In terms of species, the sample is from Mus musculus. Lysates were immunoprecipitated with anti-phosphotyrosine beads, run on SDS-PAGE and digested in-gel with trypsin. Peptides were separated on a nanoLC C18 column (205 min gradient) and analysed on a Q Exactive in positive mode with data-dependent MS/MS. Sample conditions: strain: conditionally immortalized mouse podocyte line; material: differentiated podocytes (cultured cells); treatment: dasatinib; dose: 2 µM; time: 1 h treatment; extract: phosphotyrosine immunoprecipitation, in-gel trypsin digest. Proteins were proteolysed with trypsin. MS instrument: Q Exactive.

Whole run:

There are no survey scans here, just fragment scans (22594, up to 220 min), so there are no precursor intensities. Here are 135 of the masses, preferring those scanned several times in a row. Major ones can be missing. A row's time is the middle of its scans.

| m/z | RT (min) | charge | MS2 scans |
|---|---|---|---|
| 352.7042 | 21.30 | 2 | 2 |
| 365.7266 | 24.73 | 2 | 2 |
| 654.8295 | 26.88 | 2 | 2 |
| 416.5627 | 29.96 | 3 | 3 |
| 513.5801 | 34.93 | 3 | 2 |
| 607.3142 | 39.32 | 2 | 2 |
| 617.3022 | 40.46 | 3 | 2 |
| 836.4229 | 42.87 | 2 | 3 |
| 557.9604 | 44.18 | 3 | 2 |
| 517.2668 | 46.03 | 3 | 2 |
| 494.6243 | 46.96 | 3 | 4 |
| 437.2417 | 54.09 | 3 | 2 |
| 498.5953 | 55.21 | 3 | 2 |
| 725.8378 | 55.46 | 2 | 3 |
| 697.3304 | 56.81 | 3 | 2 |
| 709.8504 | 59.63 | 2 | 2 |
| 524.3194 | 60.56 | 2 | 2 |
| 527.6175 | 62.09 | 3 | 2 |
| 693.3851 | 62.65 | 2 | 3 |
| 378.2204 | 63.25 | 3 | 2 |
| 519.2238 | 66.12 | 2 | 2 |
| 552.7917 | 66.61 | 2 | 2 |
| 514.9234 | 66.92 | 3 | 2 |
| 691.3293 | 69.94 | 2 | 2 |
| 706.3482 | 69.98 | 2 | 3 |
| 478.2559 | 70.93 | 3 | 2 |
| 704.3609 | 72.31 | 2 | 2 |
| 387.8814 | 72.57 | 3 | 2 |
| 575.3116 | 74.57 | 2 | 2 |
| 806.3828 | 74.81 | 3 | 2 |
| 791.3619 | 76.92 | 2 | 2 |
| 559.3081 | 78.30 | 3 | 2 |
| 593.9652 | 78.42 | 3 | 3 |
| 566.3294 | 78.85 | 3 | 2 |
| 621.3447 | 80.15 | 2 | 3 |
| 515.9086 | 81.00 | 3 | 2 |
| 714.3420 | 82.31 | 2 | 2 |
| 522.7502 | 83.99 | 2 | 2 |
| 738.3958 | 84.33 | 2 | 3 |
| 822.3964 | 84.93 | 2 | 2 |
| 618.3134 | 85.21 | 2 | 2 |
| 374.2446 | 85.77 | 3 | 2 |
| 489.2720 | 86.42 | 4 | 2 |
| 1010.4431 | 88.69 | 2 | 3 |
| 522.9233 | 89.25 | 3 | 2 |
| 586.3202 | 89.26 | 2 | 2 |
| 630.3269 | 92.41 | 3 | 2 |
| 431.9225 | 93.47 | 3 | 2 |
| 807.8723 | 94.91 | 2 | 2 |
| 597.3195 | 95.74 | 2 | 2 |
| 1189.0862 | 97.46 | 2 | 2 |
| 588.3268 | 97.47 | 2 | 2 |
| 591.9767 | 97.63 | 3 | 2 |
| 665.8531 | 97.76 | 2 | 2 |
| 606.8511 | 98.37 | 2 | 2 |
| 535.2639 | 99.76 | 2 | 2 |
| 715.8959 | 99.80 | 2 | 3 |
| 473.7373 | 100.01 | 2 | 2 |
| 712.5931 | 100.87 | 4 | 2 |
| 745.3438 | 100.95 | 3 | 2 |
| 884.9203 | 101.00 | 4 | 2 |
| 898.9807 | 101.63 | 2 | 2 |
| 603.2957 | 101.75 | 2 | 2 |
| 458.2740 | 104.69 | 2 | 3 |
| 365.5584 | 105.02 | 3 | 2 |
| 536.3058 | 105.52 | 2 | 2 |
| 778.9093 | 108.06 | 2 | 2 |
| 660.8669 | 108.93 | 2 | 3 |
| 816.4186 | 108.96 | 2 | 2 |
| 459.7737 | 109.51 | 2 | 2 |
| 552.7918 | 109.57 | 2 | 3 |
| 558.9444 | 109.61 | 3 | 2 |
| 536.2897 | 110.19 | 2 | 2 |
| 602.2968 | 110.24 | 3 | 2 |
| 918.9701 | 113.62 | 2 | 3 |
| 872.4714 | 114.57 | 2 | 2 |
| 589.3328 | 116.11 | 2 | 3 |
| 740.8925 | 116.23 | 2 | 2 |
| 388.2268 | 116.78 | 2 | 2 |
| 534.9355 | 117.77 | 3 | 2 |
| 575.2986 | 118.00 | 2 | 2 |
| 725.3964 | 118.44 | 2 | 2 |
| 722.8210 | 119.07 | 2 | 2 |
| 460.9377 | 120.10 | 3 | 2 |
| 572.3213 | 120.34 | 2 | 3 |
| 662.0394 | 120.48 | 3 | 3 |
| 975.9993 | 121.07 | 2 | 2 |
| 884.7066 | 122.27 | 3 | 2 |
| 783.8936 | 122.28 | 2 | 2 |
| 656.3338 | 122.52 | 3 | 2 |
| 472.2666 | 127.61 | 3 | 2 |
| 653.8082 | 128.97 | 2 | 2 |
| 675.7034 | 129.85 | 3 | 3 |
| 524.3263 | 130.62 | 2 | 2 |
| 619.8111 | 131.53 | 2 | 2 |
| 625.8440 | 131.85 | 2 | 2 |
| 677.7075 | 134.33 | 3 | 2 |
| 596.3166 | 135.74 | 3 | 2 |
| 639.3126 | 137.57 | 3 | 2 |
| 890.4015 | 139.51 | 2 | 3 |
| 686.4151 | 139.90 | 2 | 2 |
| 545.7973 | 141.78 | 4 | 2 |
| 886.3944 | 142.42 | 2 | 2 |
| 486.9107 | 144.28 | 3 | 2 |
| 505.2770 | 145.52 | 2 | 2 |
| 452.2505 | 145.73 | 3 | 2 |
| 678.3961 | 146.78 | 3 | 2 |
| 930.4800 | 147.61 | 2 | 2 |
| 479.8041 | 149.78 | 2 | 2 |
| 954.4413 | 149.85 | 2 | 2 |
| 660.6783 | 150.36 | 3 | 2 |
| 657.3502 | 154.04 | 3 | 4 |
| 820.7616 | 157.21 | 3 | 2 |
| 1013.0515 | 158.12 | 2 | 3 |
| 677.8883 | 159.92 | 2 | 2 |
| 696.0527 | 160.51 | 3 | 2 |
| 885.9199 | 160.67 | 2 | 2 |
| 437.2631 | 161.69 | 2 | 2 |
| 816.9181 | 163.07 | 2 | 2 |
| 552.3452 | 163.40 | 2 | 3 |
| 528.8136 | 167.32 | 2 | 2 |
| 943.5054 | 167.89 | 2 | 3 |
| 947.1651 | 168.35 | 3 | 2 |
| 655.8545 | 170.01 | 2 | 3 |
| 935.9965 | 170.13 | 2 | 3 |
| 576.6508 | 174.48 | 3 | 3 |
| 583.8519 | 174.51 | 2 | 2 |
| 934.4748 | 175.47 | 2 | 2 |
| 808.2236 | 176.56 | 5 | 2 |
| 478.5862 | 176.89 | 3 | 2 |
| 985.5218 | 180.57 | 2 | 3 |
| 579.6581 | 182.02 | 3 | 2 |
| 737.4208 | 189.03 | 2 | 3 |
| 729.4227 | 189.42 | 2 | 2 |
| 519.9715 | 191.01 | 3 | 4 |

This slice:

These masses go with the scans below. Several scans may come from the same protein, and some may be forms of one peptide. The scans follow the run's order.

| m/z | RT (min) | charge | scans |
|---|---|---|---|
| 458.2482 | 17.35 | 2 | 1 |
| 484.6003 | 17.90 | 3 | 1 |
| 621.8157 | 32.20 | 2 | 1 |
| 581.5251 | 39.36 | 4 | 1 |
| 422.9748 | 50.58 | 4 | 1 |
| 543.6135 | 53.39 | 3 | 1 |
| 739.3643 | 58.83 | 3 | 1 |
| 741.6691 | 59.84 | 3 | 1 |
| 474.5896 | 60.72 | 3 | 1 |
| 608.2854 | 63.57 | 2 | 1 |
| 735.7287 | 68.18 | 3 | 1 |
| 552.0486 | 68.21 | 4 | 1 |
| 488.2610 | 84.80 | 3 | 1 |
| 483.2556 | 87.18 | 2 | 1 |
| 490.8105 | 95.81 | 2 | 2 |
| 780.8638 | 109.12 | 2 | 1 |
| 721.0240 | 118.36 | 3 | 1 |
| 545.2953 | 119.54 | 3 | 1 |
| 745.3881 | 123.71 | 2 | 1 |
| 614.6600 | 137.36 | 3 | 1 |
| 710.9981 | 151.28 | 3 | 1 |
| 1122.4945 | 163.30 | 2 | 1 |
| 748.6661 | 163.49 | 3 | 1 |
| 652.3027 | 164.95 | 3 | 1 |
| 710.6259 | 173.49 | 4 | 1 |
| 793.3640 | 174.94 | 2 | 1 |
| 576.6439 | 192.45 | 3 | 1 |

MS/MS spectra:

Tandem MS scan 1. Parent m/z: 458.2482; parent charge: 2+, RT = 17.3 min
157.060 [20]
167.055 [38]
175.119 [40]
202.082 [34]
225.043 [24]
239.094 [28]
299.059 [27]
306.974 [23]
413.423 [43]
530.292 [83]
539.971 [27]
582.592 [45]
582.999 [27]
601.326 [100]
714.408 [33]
Best match: NSLAPQGTK (fairly confident)
From: Angiopoietin-4 (Angpt4, Q9WVH6)
Ion assignments:
b2: 202.082
y5: 530.292
y6: 601.326
y7: 714.408

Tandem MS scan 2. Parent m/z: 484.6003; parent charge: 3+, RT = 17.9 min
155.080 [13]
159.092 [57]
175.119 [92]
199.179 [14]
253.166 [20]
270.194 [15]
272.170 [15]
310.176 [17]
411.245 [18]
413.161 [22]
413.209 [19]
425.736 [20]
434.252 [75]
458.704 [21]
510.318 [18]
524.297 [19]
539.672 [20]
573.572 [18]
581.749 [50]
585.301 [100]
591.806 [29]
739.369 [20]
Best match: LREGEPGWVRPR (fairly confident)
From: Galactosylgalactosylxylosylprotein 3-beta-glucuronosyltransferase 3 (B3gat3, P58158)
Ion assignments:
immonium W: 159.092
y1: 175.119
b2-17: 253.166
b2: 270.194
y2: 272.170
y3-17: 411.245
y7-17^2+: 425.736
y7^2+: 434.252
y4-17: 510.318
b5: 585.301
y10^2+: 591.806
b7: 739.369

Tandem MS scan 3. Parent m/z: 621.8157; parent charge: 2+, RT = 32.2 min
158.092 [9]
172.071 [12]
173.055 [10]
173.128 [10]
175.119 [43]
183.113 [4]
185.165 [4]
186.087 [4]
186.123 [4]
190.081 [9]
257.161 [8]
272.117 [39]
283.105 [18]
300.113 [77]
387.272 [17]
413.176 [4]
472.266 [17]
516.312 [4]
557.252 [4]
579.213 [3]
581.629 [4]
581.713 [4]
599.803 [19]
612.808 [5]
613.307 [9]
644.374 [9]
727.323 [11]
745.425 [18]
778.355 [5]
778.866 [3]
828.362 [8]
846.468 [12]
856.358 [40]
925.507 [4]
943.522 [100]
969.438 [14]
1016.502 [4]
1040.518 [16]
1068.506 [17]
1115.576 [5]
Best match: VTEGQDPELVR (leaning)
From: Apolipoprotein B receptor (Apobr, Q8VBT6), if the peptide is right
Ion assignments:
y1-17: 158.092
a2: 173.128
y1: 175.119
b2-18: 183.113
y2-17: 257.161
y3: 387.272
y4: 516.312
precursor-18^2+: 612.808
precursor-17^2+: 613.307
b7: 727.323
b8: 856.358
b9: 969.438
a10: 1040.518
b10: 1068.506

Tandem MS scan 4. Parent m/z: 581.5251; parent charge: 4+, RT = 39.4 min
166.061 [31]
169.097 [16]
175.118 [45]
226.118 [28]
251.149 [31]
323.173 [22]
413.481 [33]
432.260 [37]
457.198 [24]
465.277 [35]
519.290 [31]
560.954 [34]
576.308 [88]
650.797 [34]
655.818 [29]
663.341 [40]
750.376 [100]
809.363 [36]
Best match: IHDLREQM[Oxidation]M[Oxidation]NSSVSSGSGSLR (fairly confident)
From: Disks large homolog 1 (Dlg1, Q811D0)
Ion assignments:
y1: 175.118
b2: 251.149
y7-18^2+: 323.173
y4: 432.260
y5: 519.290
y6: 576.308
b10^2+: 650.797
y7: 663.341
y8: 750.376

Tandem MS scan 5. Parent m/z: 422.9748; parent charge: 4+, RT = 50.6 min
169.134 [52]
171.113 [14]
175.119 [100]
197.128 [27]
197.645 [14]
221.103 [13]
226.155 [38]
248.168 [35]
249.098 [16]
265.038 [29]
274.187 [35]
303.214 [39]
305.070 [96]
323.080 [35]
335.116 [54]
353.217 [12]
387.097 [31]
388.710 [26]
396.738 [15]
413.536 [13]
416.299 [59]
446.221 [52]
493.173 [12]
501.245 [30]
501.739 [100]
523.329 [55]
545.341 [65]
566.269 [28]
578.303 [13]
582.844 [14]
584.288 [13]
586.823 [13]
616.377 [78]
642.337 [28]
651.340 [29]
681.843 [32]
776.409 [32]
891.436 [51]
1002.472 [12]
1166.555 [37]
Best match: TPKPVFQDC[Carbamidomethyl]AEIKR (confident)
From: Angiopoietin-4 (Angpt4, Q9WVH6)
Ion assignments:
int(PV-28): 169.134
a2: 171.113
y1: 175.119
int(PV): 197.128
int(PK): 226.155
y2: 303.214
y6^2+: 388.710
y3: 416.299
y7^2+: 446.221
y8-18^2+: 501.245
y8-17^2+: 501.739
b5: 523.329
y4: 545.341
y5: 616.377
y11^2+: 681.843
y6: 776.409
y7: 891.436
y8-17: 1002.472
y9: 1166.555

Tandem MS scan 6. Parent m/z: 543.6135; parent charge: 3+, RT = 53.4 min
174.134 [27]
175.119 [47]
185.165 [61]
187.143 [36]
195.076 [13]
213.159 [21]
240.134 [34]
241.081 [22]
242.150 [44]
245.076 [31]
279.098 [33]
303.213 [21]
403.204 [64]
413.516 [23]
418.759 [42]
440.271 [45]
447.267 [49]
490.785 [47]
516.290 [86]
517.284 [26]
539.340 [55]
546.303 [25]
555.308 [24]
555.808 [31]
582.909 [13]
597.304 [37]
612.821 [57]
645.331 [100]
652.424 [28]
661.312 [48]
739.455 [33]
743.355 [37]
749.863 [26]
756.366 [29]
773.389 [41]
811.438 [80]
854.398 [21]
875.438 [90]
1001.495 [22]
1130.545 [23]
Best match: MRDSTGAGNSLVHKR (fairly confident)
From: Metal-response element-binding transcription factor 2 (Mtf2, Q02395)
Ion assignments:
y1: 175.119
y2: 303.213
y3: 440.271
y4: 539.340
y5: 652.424
y6: 739.455

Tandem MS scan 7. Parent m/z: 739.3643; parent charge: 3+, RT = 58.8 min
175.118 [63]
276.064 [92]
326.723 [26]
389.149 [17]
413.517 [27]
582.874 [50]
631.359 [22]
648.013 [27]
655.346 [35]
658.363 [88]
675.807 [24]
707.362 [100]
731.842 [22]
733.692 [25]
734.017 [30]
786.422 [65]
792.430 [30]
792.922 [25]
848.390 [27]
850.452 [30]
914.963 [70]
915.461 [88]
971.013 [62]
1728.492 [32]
Best match: C[Carbamidomethyl]DLEDERVVGKEQGQNLAR (fairly confident)
From: Ras-related protein Rap-1A (Rap1a, P62835) (or a close relative)
Ion assignments:
y1: 175.118
b2: 276.064
b3: 389.149
y6: 658.363
precursor-17^3+: 733.692
y7: 786.422
y14^2+: 792.430
y8: 915.461
y17^2+: 971.013

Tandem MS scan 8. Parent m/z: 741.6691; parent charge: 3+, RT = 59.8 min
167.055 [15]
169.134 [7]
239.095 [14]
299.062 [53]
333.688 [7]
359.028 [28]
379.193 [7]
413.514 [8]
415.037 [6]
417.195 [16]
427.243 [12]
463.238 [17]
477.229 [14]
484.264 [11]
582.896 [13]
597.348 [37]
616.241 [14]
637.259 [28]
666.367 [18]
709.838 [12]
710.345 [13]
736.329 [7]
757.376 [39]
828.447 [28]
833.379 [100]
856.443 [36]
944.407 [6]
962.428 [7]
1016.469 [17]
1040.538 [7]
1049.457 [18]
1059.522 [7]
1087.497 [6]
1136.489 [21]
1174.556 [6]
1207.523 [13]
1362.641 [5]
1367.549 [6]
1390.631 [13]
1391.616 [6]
Best match: RAQAGLC[Carbamidomethyl]VC[Carbamidomethyl]ASSEPVC[Carbamidomethyl]GSDAK (confident)
From: Serine protease HTRA1 (Htra1, Q9R118)
Ion assignments:
b7^2+: 379.193
y8^2+: 417.195
b4: 427.243
y5: 477.229
b5: 484.264
b6: 597.348
int(PVC[Carbamidomethyl]GSD): 616.241
y6: 637.259
y7: 736.329
b7: 757.376
a8: 828.447
y8: 833.379
b8: 856.443
y9-18: 944.407
y9: 962.428
b9: 1016.469
y10: 1049.457
a10: 1059.522
b10: 1087.497
y11: 1136.489
b11: 1174.556
y12: 1207.523
y13: 1367.549
b13: 1390.631

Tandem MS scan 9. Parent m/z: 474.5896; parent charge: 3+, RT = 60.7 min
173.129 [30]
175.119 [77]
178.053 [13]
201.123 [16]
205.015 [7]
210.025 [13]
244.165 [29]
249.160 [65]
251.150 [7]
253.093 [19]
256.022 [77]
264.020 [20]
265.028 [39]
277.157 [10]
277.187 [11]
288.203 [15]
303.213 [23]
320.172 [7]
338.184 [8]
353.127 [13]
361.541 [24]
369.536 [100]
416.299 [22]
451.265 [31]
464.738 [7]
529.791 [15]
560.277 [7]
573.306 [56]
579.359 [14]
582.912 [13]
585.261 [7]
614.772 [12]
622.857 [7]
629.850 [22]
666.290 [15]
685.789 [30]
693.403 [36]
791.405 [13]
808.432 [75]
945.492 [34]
Best match: YLSLHDNKYIR (confident)
From: WD repeat-containing protein 82 (Wdr82, Q8BFQ4)
Ion assignments:
int(LS-28): 173.129
y1: 175.119
int(LS): 201.123
a2: 249.160
int(LH): 251.150
int(HD): 253.093
b2: 277.157
y2: 288.203
int(SLH-18): 320.172
int(SLH): 338.184
y3: 451.265
y7-17^2+: 464.738
y8^2+: 529.791
y9^2+: 573.306
y4: 579.359
y10^2+: 629.850
y5: 693.403
y6-17: 791.405
y6: 808.432
y7: 945.492

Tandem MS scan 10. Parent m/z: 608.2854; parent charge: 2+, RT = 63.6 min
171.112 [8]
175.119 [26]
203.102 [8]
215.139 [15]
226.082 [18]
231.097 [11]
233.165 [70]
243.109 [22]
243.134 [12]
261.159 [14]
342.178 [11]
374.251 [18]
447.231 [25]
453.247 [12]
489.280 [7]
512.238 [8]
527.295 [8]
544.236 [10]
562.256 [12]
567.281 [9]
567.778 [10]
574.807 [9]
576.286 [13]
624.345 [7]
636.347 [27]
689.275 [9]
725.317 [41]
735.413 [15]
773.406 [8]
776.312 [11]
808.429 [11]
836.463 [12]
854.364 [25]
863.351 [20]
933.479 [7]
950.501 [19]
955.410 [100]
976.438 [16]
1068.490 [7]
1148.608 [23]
Best match: FITEYDNSAR (confident)
From: Periphilin-1 (Pphln1, Q8K2H1)
Ion assignments:
y1: 175.119
int(TE-28): 203.102
int(IT): 215.139
int(TE): 231.097
a2: 233.165
b2: 261.159
y4: 447.231
y5: 562.256
y6: 725.317
y7: 854.364
y8: 955.410
y9: 1068.490

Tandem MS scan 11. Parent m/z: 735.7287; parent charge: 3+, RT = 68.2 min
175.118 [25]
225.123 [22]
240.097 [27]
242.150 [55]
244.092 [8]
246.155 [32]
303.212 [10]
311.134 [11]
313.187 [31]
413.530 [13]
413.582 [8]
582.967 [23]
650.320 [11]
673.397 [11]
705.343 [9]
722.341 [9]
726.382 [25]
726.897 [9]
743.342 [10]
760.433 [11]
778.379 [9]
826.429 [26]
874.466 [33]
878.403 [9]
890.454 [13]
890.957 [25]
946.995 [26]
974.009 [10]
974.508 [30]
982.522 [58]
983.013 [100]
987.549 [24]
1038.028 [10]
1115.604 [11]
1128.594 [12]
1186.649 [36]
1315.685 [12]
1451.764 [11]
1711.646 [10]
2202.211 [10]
Best match: LQALEAQHQAQLNSLQEKR (confident)
From: Angiopoietin-4 (Angpt4, Q9WVH6)
Ion assignments:
y1: 175.118
b2-17: 225.123
b2: 242.150
y2: 303.212
b3: 313.187
y5: 673.397
y12^2+: 726.382
y6: 760.433
y7: 874.466
y15^2+: 890.454
y15^2+ isotope: 890.957
y16^2+: 946.995
y17-17^2+: 974.009
y17^2+: 982.522
y8: 987.549
y18-17^2+: 1038.028
y9: 1115.604
y10: 1186.649
y12: 1451.764

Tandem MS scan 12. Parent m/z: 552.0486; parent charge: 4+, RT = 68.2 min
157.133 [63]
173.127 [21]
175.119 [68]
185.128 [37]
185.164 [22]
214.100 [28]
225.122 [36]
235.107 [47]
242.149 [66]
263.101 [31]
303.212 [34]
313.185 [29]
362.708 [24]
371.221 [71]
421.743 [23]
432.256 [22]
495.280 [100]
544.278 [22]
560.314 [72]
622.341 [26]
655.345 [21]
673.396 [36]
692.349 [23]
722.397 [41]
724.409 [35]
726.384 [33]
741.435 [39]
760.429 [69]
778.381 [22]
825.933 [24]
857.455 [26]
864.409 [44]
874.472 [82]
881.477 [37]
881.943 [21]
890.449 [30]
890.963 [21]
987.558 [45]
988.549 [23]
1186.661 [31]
Same neutral mass as scan 11, in a different charge state and at about the same time. The peaks in common include scan 11's y2, y5, y6, y7, y8, y10, y12^2+ and y15^2+.
Best match: LQALEAQHQAQLNSLQEKR (confident)
From: Angiopoietin-4 (Angpt4, Q9WVH6)
Ion assignments:
int(AL-28): 157.133
y1: 175.119
int(AL): 185.128
b2-17: 225.122
b2: 242.149
y2: 303.212
b3: 313.185
y3: 432.256
y4: 560.314
y17^3+: 655.345
y5: 673.396
y12^2+: 726.384
y6: 760.429
y14^2+: 825.933
y7: 874.472
y15-17^2+: 881.943
y15^2+: 890.449
y8: 987.558
y10: 1186.661

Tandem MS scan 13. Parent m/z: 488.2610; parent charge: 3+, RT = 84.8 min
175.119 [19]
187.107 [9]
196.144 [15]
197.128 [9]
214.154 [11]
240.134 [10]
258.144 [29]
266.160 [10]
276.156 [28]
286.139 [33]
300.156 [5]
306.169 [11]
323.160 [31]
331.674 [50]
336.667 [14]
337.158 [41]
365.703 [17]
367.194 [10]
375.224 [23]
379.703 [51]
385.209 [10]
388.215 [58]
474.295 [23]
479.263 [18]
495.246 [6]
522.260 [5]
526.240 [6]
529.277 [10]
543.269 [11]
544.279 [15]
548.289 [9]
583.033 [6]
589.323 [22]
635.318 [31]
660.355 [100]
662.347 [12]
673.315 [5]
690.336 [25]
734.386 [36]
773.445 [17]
Best match: HKYNFIADVVEK (confident)
From: Serine protease HTRA1 (Htra1, Q9R118)
Ion assignments:
y2-18: 258.144
b2: 266.160
y2: 276.156
int(ADV): 286.139
int(IAD): 300.156
b5-18^2+: 336.667
b5-17^2+: 337.158
y3: 375.224
int(ADVV): 385.209
y4: 474.295
b8^2+: 495.246
b4-17: 526.240
b4: 543.269
y5: 589.323
y6: 660.355
b5-17: 673.315
b5: 690.336
y7: 773.445

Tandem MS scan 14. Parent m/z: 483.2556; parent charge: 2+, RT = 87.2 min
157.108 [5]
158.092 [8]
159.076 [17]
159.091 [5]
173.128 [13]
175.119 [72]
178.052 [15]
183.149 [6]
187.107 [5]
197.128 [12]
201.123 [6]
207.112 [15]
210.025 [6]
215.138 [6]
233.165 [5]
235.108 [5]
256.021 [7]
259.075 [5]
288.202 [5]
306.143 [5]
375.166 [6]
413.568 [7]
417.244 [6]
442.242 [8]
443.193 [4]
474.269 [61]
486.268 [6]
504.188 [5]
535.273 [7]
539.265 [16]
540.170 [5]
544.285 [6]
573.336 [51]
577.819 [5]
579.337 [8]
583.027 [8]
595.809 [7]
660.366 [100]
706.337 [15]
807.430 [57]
Best match: SFASLGDLR (confident)
From: Non-receptor tyrosine-protein kinase TYK2 (Tyk2, Q9R117)
Ion assignments:
y1-18: 157.108
y1-17: 158.092
int(AS): 159.076
int(SL-28): 173.128
y1: 175.119
int(SL): 201.123
a2: 207.112
b2: 235.108
y2: 288.202
b3: 306.143
b4-18: 375.166
y4-18: 442.242
y5: 573.336
y6: 660.366

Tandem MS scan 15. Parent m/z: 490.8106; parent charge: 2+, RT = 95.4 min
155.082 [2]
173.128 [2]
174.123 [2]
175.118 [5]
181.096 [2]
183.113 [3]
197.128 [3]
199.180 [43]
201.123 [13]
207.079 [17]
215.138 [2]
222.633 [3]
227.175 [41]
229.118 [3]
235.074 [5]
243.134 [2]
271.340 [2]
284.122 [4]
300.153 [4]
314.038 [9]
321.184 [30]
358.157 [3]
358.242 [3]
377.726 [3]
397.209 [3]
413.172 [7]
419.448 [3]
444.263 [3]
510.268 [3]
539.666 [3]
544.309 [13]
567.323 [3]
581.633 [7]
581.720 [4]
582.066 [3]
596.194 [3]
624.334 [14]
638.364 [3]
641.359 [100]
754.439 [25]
Best match: LLLPGKPDK (fairly confident)
From: Rho guanine nucleotide exchange factor 10-like protein (Arhgef10l, A2AWP8)
Ion assignments:
int(PG): 155.082
a2: 199.180
b2: 227.175
y6^2+: 321.184
y7^2+: 377.726
y5: 544.309
y6-17: 624.334
y6: 641.359
y7: 754.439

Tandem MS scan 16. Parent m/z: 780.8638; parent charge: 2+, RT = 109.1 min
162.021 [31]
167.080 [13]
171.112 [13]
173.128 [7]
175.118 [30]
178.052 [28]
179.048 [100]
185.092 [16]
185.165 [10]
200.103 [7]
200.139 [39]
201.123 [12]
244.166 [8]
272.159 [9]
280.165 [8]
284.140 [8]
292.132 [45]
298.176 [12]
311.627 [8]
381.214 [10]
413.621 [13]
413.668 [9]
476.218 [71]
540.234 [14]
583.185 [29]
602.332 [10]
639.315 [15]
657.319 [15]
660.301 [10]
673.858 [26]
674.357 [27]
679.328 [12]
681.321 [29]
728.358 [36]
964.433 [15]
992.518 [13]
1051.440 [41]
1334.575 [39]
Best match: AVTEGAQAVEEPSIC[Carbamidomethyl] (confident)
From: NADH-ubiquinone oxidoreductase 75 kDa subunit, mitochondrial (Ndufs1, Q91VD9)
Ion assignments:
b2: 171.112
y1: 179.048
a3: 244.166
b3: 272.159
int(PSI-18): 280.165
y2: 292.132
int(PSI): 298.176
y4: 476.218
b7-18: 639.315
b7: 657.319
b8: 728.358

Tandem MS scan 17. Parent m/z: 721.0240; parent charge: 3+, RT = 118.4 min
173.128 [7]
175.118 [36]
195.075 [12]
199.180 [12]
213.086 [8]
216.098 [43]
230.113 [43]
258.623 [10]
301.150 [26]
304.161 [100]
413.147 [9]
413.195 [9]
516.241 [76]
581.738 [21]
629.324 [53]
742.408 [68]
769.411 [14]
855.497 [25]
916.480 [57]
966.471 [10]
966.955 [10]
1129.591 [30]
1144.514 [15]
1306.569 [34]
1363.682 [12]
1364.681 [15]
Best match: TQAVFNHTEDYILLPDER (confident)
From: Cleavage stimulation factor subunit 1 (Cstf1, Q99LC2)
Ion assignments:
y1: 175.118
b2-17: 213.086
b2: 230.113
y4^2+: 258.623
b3: 301.150
y2: 304.161
y4: 516.241
y5: 629.324
y6: 742.408
y7: 855.497
y16^2+: 966.471
b11: 1306.569
y11: 1363.682
y11 isotope: 1364.681

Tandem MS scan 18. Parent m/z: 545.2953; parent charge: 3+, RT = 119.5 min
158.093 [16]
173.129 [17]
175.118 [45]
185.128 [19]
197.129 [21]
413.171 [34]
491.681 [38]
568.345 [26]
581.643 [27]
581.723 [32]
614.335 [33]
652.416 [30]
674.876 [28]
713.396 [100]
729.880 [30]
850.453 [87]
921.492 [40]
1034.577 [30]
Best match: SAQALELAHVLYYR (fairly confident)
From: Transmembrane protein 143 (Tmem143, Q8VD26)
Ion assignments:
y1-17: 158.093
y1: 175.118
int(AL): 185.128
y4: 614.335
b7: 713.396
y12-17^2+: 729.880
y6: 850.453
b9: 921.492
y8: 1034.577

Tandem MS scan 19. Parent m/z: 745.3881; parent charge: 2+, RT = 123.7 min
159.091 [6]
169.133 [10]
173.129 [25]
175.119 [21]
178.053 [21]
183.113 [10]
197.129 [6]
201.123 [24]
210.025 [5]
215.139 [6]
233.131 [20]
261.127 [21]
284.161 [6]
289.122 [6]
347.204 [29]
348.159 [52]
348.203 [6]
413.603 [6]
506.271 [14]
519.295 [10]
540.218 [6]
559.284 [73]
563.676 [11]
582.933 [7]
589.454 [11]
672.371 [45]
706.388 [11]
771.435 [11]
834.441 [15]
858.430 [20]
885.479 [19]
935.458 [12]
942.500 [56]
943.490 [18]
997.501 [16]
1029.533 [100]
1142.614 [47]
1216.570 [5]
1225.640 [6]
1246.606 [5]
Best match: SIM[Oxidation]ISGNVLPDATR (confident)
From: Galectin-9 (Lgals9, O08573)
Ion assignments:
a2: 173.129
y1: 175.119
b2-18: 183.113
b2: 201.123
int(IM[Oxidation]-28): 233.131
int(IM[Oxidation]): 261.127
b3-64: 284.161
y3: 347.204
b3: 348.159
y5: 559.284
y6: 672.371
y7: 771.435
y8: 885.479
y9: 942.500
y10: 1029.533
y11: 1142.614

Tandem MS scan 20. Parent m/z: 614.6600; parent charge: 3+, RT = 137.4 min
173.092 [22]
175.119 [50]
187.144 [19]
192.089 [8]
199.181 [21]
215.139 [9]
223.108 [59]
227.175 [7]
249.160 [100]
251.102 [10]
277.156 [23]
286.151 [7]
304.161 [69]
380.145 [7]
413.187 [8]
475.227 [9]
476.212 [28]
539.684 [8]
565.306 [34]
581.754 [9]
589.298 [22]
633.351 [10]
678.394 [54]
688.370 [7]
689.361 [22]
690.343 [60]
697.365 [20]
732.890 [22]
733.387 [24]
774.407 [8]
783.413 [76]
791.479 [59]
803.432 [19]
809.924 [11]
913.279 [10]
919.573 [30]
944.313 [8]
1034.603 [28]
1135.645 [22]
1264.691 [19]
Best match: YLTAEETDKIINYLR (confident)
From: Nuclear receptor coactivator 5 (Ncoa5, Q91W39)
Ion assignments:
int(TA): 173.092
y1: 175.119
int(LT-28): 187.144
int(II-28): 199.181
int(LT): 215.139
int(II): 227.175
a2: 249.160
b2: 277.156
y4: 565.306
y5: 678.394
y11-18^2+: 688.370
y11^2+: 697.365
y12^2+: 732.890
y12^2+ isotope: 733.387
y13-18^2+: 774.407
y13^2+: 783.413
y6: 791.479
y7: 919.573
y8: 1034.603
y9: 1135.645
y10: 1264.691

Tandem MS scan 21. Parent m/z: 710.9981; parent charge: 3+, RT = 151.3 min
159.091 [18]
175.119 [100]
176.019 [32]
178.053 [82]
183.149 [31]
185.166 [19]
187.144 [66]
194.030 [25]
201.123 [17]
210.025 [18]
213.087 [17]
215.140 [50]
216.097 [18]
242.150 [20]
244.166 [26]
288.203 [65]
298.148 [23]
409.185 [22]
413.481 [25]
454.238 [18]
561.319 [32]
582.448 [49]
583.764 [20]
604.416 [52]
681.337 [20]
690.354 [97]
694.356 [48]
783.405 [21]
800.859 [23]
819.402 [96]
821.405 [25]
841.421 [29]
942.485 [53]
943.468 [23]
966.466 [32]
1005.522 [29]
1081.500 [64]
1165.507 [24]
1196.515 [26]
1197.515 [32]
Best match: KEC[Carbamidomethyl]KIEFDDFEEC[Carbamidomethyl]LLR (confident)
From: NADH dehydrogenase [ubiquinone] iron-sulfur protein 5 (Ndufs5, Q99LY9)
Ion assignments:
y1: 175.119
y2: 288.203
y4: 561.319
y5: 690.354
y6: 819.402
y7: 966.466
y8: 1081.500
b9: 1165.507
y9: 1196.515
y9 isotope: 1197.515

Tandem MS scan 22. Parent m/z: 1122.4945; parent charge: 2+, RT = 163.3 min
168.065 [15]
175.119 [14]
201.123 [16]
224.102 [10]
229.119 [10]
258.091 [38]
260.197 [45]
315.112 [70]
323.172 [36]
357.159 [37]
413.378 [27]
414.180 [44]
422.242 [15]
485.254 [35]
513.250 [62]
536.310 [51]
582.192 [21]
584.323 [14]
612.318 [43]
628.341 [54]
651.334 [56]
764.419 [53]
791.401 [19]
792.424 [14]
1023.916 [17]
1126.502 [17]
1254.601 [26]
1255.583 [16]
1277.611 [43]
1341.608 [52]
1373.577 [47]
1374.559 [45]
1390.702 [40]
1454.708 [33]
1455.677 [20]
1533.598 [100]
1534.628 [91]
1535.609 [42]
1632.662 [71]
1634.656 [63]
Best match: VVGPC[Carbamidomethyl]VVC[Carbamidomethyl]SC[Carbamidomethyl]C[Carbamidomethyl]SDIDFELK (confident)
From: Phospholipid scramblase 1 (Plscr1, Q9JJ00)
Ion assignments:
y2: 260.197
int(GPC[Carbamidomethyl]): 315.112
int(PC[Carbamidomethyl]V): 357.159
int(VGPC[Carbamidomethyl]): 414.180
a5: 485.254
b5: 513.250
y4: 536.310
a6: 584.323
b6: 612.318
y5: 651.334
y6: 764.419
y9: 1126.502
y11: 1373.577
y12: 1533.598
y13: 1632.662

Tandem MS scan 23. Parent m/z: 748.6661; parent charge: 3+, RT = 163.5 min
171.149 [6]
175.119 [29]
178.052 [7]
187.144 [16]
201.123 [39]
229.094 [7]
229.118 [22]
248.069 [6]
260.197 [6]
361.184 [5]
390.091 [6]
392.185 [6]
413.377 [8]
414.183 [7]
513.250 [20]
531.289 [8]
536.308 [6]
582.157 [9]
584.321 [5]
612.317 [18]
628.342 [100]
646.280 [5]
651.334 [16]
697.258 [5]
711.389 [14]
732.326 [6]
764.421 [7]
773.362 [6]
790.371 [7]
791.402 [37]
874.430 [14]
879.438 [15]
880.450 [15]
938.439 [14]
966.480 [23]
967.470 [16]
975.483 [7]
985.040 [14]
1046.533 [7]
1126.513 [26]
Same neutral mass as scan 22, in a different charge state and at about the same time. The peaks in common include scan 22's b5, b6, y2, y4, y5, y6 and y9.
Best match: VVGPC[Carbamidomethyl]VVC[Carbamidomethyl]SC[Carbamidomethyl]C[Carbamidomethyl]SDIDFELK (confident)
From: Phospholipid scramblase 1 (Plscr1, Q9JJ00)
Ion assignments:
a2: 171.149
y2: 260.197
int(VGPC[Carbamidomethyl]): 414.183
b5: 513.250
y4: 536.308
a6: 584.321
b6: 612.317
y5: 651.334
b7: 711.389
y6: 764.421
y7: 879.438
y8: 966.480
y9: 1126.513

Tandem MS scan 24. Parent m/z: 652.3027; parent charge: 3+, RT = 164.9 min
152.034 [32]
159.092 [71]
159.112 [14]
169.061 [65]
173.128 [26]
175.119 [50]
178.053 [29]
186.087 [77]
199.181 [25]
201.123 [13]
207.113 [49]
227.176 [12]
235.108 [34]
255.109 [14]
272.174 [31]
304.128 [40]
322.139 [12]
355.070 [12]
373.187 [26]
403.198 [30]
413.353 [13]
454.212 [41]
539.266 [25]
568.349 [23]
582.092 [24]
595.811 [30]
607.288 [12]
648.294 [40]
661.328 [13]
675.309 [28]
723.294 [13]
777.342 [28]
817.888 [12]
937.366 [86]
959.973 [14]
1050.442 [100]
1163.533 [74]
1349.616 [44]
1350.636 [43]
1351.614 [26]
Best match: GQSFSVWIIC[Carbamidomethyl]EGHC[Carbamidomethyl]FK (confident)
From: Galectin-9 (Lgals9, O08573)
Ion assignments:
immonium W: 159.092
b2-17: 169.061
b2: 186.087
int(II-28): 199.181
int(SF-28): 207.113
int(II): 227.176
int(SF): 235.108
b3-18: 255.109
int(SFS-18): 304.128
int(SFS): 322.139
int(SVW): 373.187
y3: 454.212
y5: 648.294
y10^2+: 675.309
y6: 777.342
y7: 937.366
y8: 1050.442
y9: 1163.533
y10: 1349.616

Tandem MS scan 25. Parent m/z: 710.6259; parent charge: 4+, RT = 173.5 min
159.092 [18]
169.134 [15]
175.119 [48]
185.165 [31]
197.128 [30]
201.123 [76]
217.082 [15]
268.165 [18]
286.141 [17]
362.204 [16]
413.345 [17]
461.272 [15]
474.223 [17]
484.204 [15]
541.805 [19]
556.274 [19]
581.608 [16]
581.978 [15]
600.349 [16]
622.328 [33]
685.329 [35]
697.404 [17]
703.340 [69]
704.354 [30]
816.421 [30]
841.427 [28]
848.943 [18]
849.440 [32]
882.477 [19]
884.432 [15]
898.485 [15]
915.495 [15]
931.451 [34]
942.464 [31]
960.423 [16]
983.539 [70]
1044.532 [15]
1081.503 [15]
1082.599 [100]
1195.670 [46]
Best match: EVPVASGSGFIVSEDGLIVTNAHVVTNK (fairly confident)
From: Serine protease HTRA1 (Htra1, Q9R118)
Ion assignments:
int(VP-28): 169.134
int(VP): 197.128
a2: 201.123
int(SE): 217.082
int(PVA): 268.165
int(DGL): 286.141
y3: 362.204
y4: 461.272
y10^2+: 541.805
b7-18: 622.328
y6: 697.404
y16^2+: 848.943
y16^2+ isotope: 849.440
y8: 882.477
y17^2+: 898.485
b10: 931.451
y9: 983.539
b11: 1044.532
y10: 1082.599
y11: 1195.670

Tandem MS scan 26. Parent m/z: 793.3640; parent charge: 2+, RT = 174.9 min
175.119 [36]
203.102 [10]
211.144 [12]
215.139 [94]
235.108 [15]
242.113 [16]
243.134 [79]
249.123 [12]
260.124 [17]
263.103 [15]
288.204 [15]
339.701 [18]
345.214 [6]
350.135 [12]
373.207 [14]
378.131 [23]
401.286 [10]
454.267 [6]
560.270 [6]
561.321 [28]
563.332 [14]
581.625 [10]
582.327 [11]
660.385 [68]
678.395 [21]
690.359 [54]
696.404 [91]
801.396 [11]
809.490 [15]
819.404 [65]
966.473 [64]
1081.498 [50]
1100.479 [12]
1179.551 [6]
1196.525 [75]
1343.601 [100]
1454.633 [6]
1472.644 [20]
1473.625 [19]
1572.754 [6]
Relative to scan 21, this peptide measures about 545.26 Da lighter. Shared peaks include that scan's y1, y2, y4, y5, y6, y7, y8 and y9.
Best match: IEFDDFEEC[Carbamidomethyl]LLR (confident)
From: NADH dehydrogenase [ubiquinone] iron-sulfur protein 5 (Ndufs5, Q99LY9)
Ion assignments:
y1: 175.119
a2: 215.139
int(FD-28): 235.108
b2: 243.134
int(FD): 263.103
y2: 288.204
int(FDD): 378.131
y3: 401.286
y4: 561.321
y5: 690.359
y6-18: 801.396
y6: 819.404
y7: 966.473
y8: 1081.498
y9: 1196.525
y10: 1343.601
y11-18: 1454.633
y11: 1472.644

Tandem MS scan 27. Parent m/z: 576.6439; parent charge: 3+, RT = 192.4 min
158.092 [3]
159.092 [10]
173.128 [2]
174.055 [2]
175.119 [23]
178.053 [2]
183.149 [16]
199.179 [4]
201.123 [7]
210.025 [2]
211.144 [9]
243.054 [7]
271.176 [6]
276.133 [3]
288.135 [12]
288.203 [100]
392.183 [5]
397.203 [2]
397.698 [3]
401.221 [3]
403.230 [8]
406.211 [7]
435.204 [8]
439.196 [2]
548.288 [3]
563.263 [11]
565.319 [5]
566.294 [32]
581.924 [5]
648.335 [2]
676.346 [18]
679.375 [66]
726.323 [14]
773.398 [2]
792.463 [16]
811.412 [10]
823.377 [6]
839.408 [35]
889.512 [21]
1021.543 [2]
Best match: GPPGLEKPMSM[Oxidation]LSVLR (doubtful); else GPPGLEKPM[Oxidation]SMLSVLR (doubtful); else RFPHEQPLRYLDR selected as M+1 (doubtful)
From: Zinc finger protein 536 (Znf536, Q8K083), if the peptide is right
Ion assignments for the first candidate:
y1-17: 158.092
int(LS-28): 173.128
y1: 175.119
int(LS): 201.123
y2-17: 271.176
y2: 288.203
b7: 679.375

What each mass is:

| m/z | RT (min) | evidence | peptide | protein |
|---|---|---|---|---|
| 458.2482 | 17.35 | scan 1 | NSLAPQGTK | Angpt4 |
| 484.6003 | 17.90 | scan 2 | LREGEPGWVRPR | B3gat3 |
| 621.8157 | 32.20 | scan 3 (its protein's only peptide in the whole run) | VTEGQDPELVR (uncertain) | Apobr, if the peptide is right (rests on one peptide) |
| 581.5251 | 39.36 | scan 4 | IHDLREQM[Oxidation]M[Oxidation]NSSVSSGSGSLR | Dlg1 |
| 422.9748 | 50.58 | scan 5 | TPKPVFQDC[Carbamidomethyl]AEIKR | Angpt4 |
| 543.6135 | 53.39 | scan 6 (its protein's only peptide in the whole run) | MRDSTGAGNSLVHKR | Mtf2 (rests on one peptide) |
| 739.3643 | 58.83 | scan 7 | C[Carbamidomethyl]DLEDERVVGKEQGQNLAR | Rap1a (or a close relative) |
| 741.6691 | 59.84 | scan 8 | RAQAGLC[Carbamidomethyl]VC[Carbamidomethyl]ASSEPVC[Carbamidomethyl]GSDAK | Htra1 |
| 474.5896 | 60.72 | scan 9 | YLSLHDNKYIR | Wdr82 |
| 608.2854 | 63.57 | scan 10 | FITEYDNSAR | Pphln1 |
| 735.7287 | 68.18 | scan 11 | LQALEAQHQAQLNSLQEKR | Angpt4 |
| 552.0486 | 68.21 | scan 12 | LQALEAQHQAQLNSLQEKR | Angpt4 |
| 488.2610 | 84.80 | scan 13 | HKYNFIADVVEK | Htra1 |
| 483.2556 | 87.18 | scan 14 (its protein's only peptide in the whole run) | SFASLGDLR | Tyk2 (rests on one peptide) |
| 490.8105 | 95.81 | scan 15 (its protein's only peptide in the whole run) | LLLPGKPDK | Arhgef10l (rests on one peptide) |
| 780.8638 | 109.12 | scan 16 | AVTEGAQAVEEPSIC[Carbamidomethyl] | Ndufs1 |
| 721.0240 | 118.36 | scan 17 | TQAVFNHTEDYILLPDER | Cstf1 |
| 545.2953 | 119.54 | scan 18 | SAQALELAHVLYYR | Tmem143 |
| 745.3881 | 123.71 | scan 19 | SIM[Oxidation]ISGNVLPDATR | Lgals9 |
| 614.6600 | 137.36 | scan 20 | YLTAEETDKIINYLR | Ncoa5 |
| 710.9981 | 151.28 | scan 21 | KEC[Carbamidomethyl]KIEFDDFEEC[Carbamidomethyl]LLR | Ndufs5 |
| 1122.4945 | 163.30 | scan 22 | VVGPC[Carbamidomethyl]VVC[Carbamidomethyl]SC[Carbamidomethyl]C[Carbamidomethyl]SDIDFELK | Plscr1 |
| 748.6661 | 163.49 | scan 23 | VVGPC[Carbamidomethyl]VVC[Carbamidomethyl]SC[Carbamidomethyl]C[Carbamidomethyl]SDIDFELK | Plscr1 |
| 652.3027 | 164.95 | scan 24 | GQSFSVWIIC[Carbamidomethyl]EGHC[Carbamidomethyl]FK | Lgals9 |
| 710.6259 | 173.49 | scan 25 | EVPVASGSGFIVSEDGLIVTNAHVVTNK | Htra1 |
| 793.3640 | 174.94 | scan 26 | IEFDDFEEC[Carbamidomethyl]LLR | Ndufs5 |
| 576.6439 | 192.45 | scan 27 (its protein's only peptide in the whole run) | GPPGLEKPMSM[Oxidation]LSVLR (only a guess) | Znf536, if the peptide is right (rests on one peptide) |

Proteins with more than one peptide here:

- Scans 1, 5, 11 and 12: 3 peptides of Angiopoietin-4 (Angpt4, Q9WVH6). These scans cover residues 211-229, 289-302 and 427-435 of its 509 residues.
- Scans 8, 13 and 25: 3 peptides of Serine protease HTRA1 (Htra1, Q9R118). These scans cover residues 104-124, 167-178 and 198-225 of its 480 residues.
- Scans 19 and 24: 2 peptides of Galectin-9 (Lgals9, O08573). These scans cover residues 238-251 and 301-316 of its 353 residues.
- Scans 21 and 26: 2 peptides of NADH dehydrogenase [ubiquinone] iron-sulfur protein 5 (Ndufs5, Q99LY9). These scans cover residues 54-69 of its 106 residues.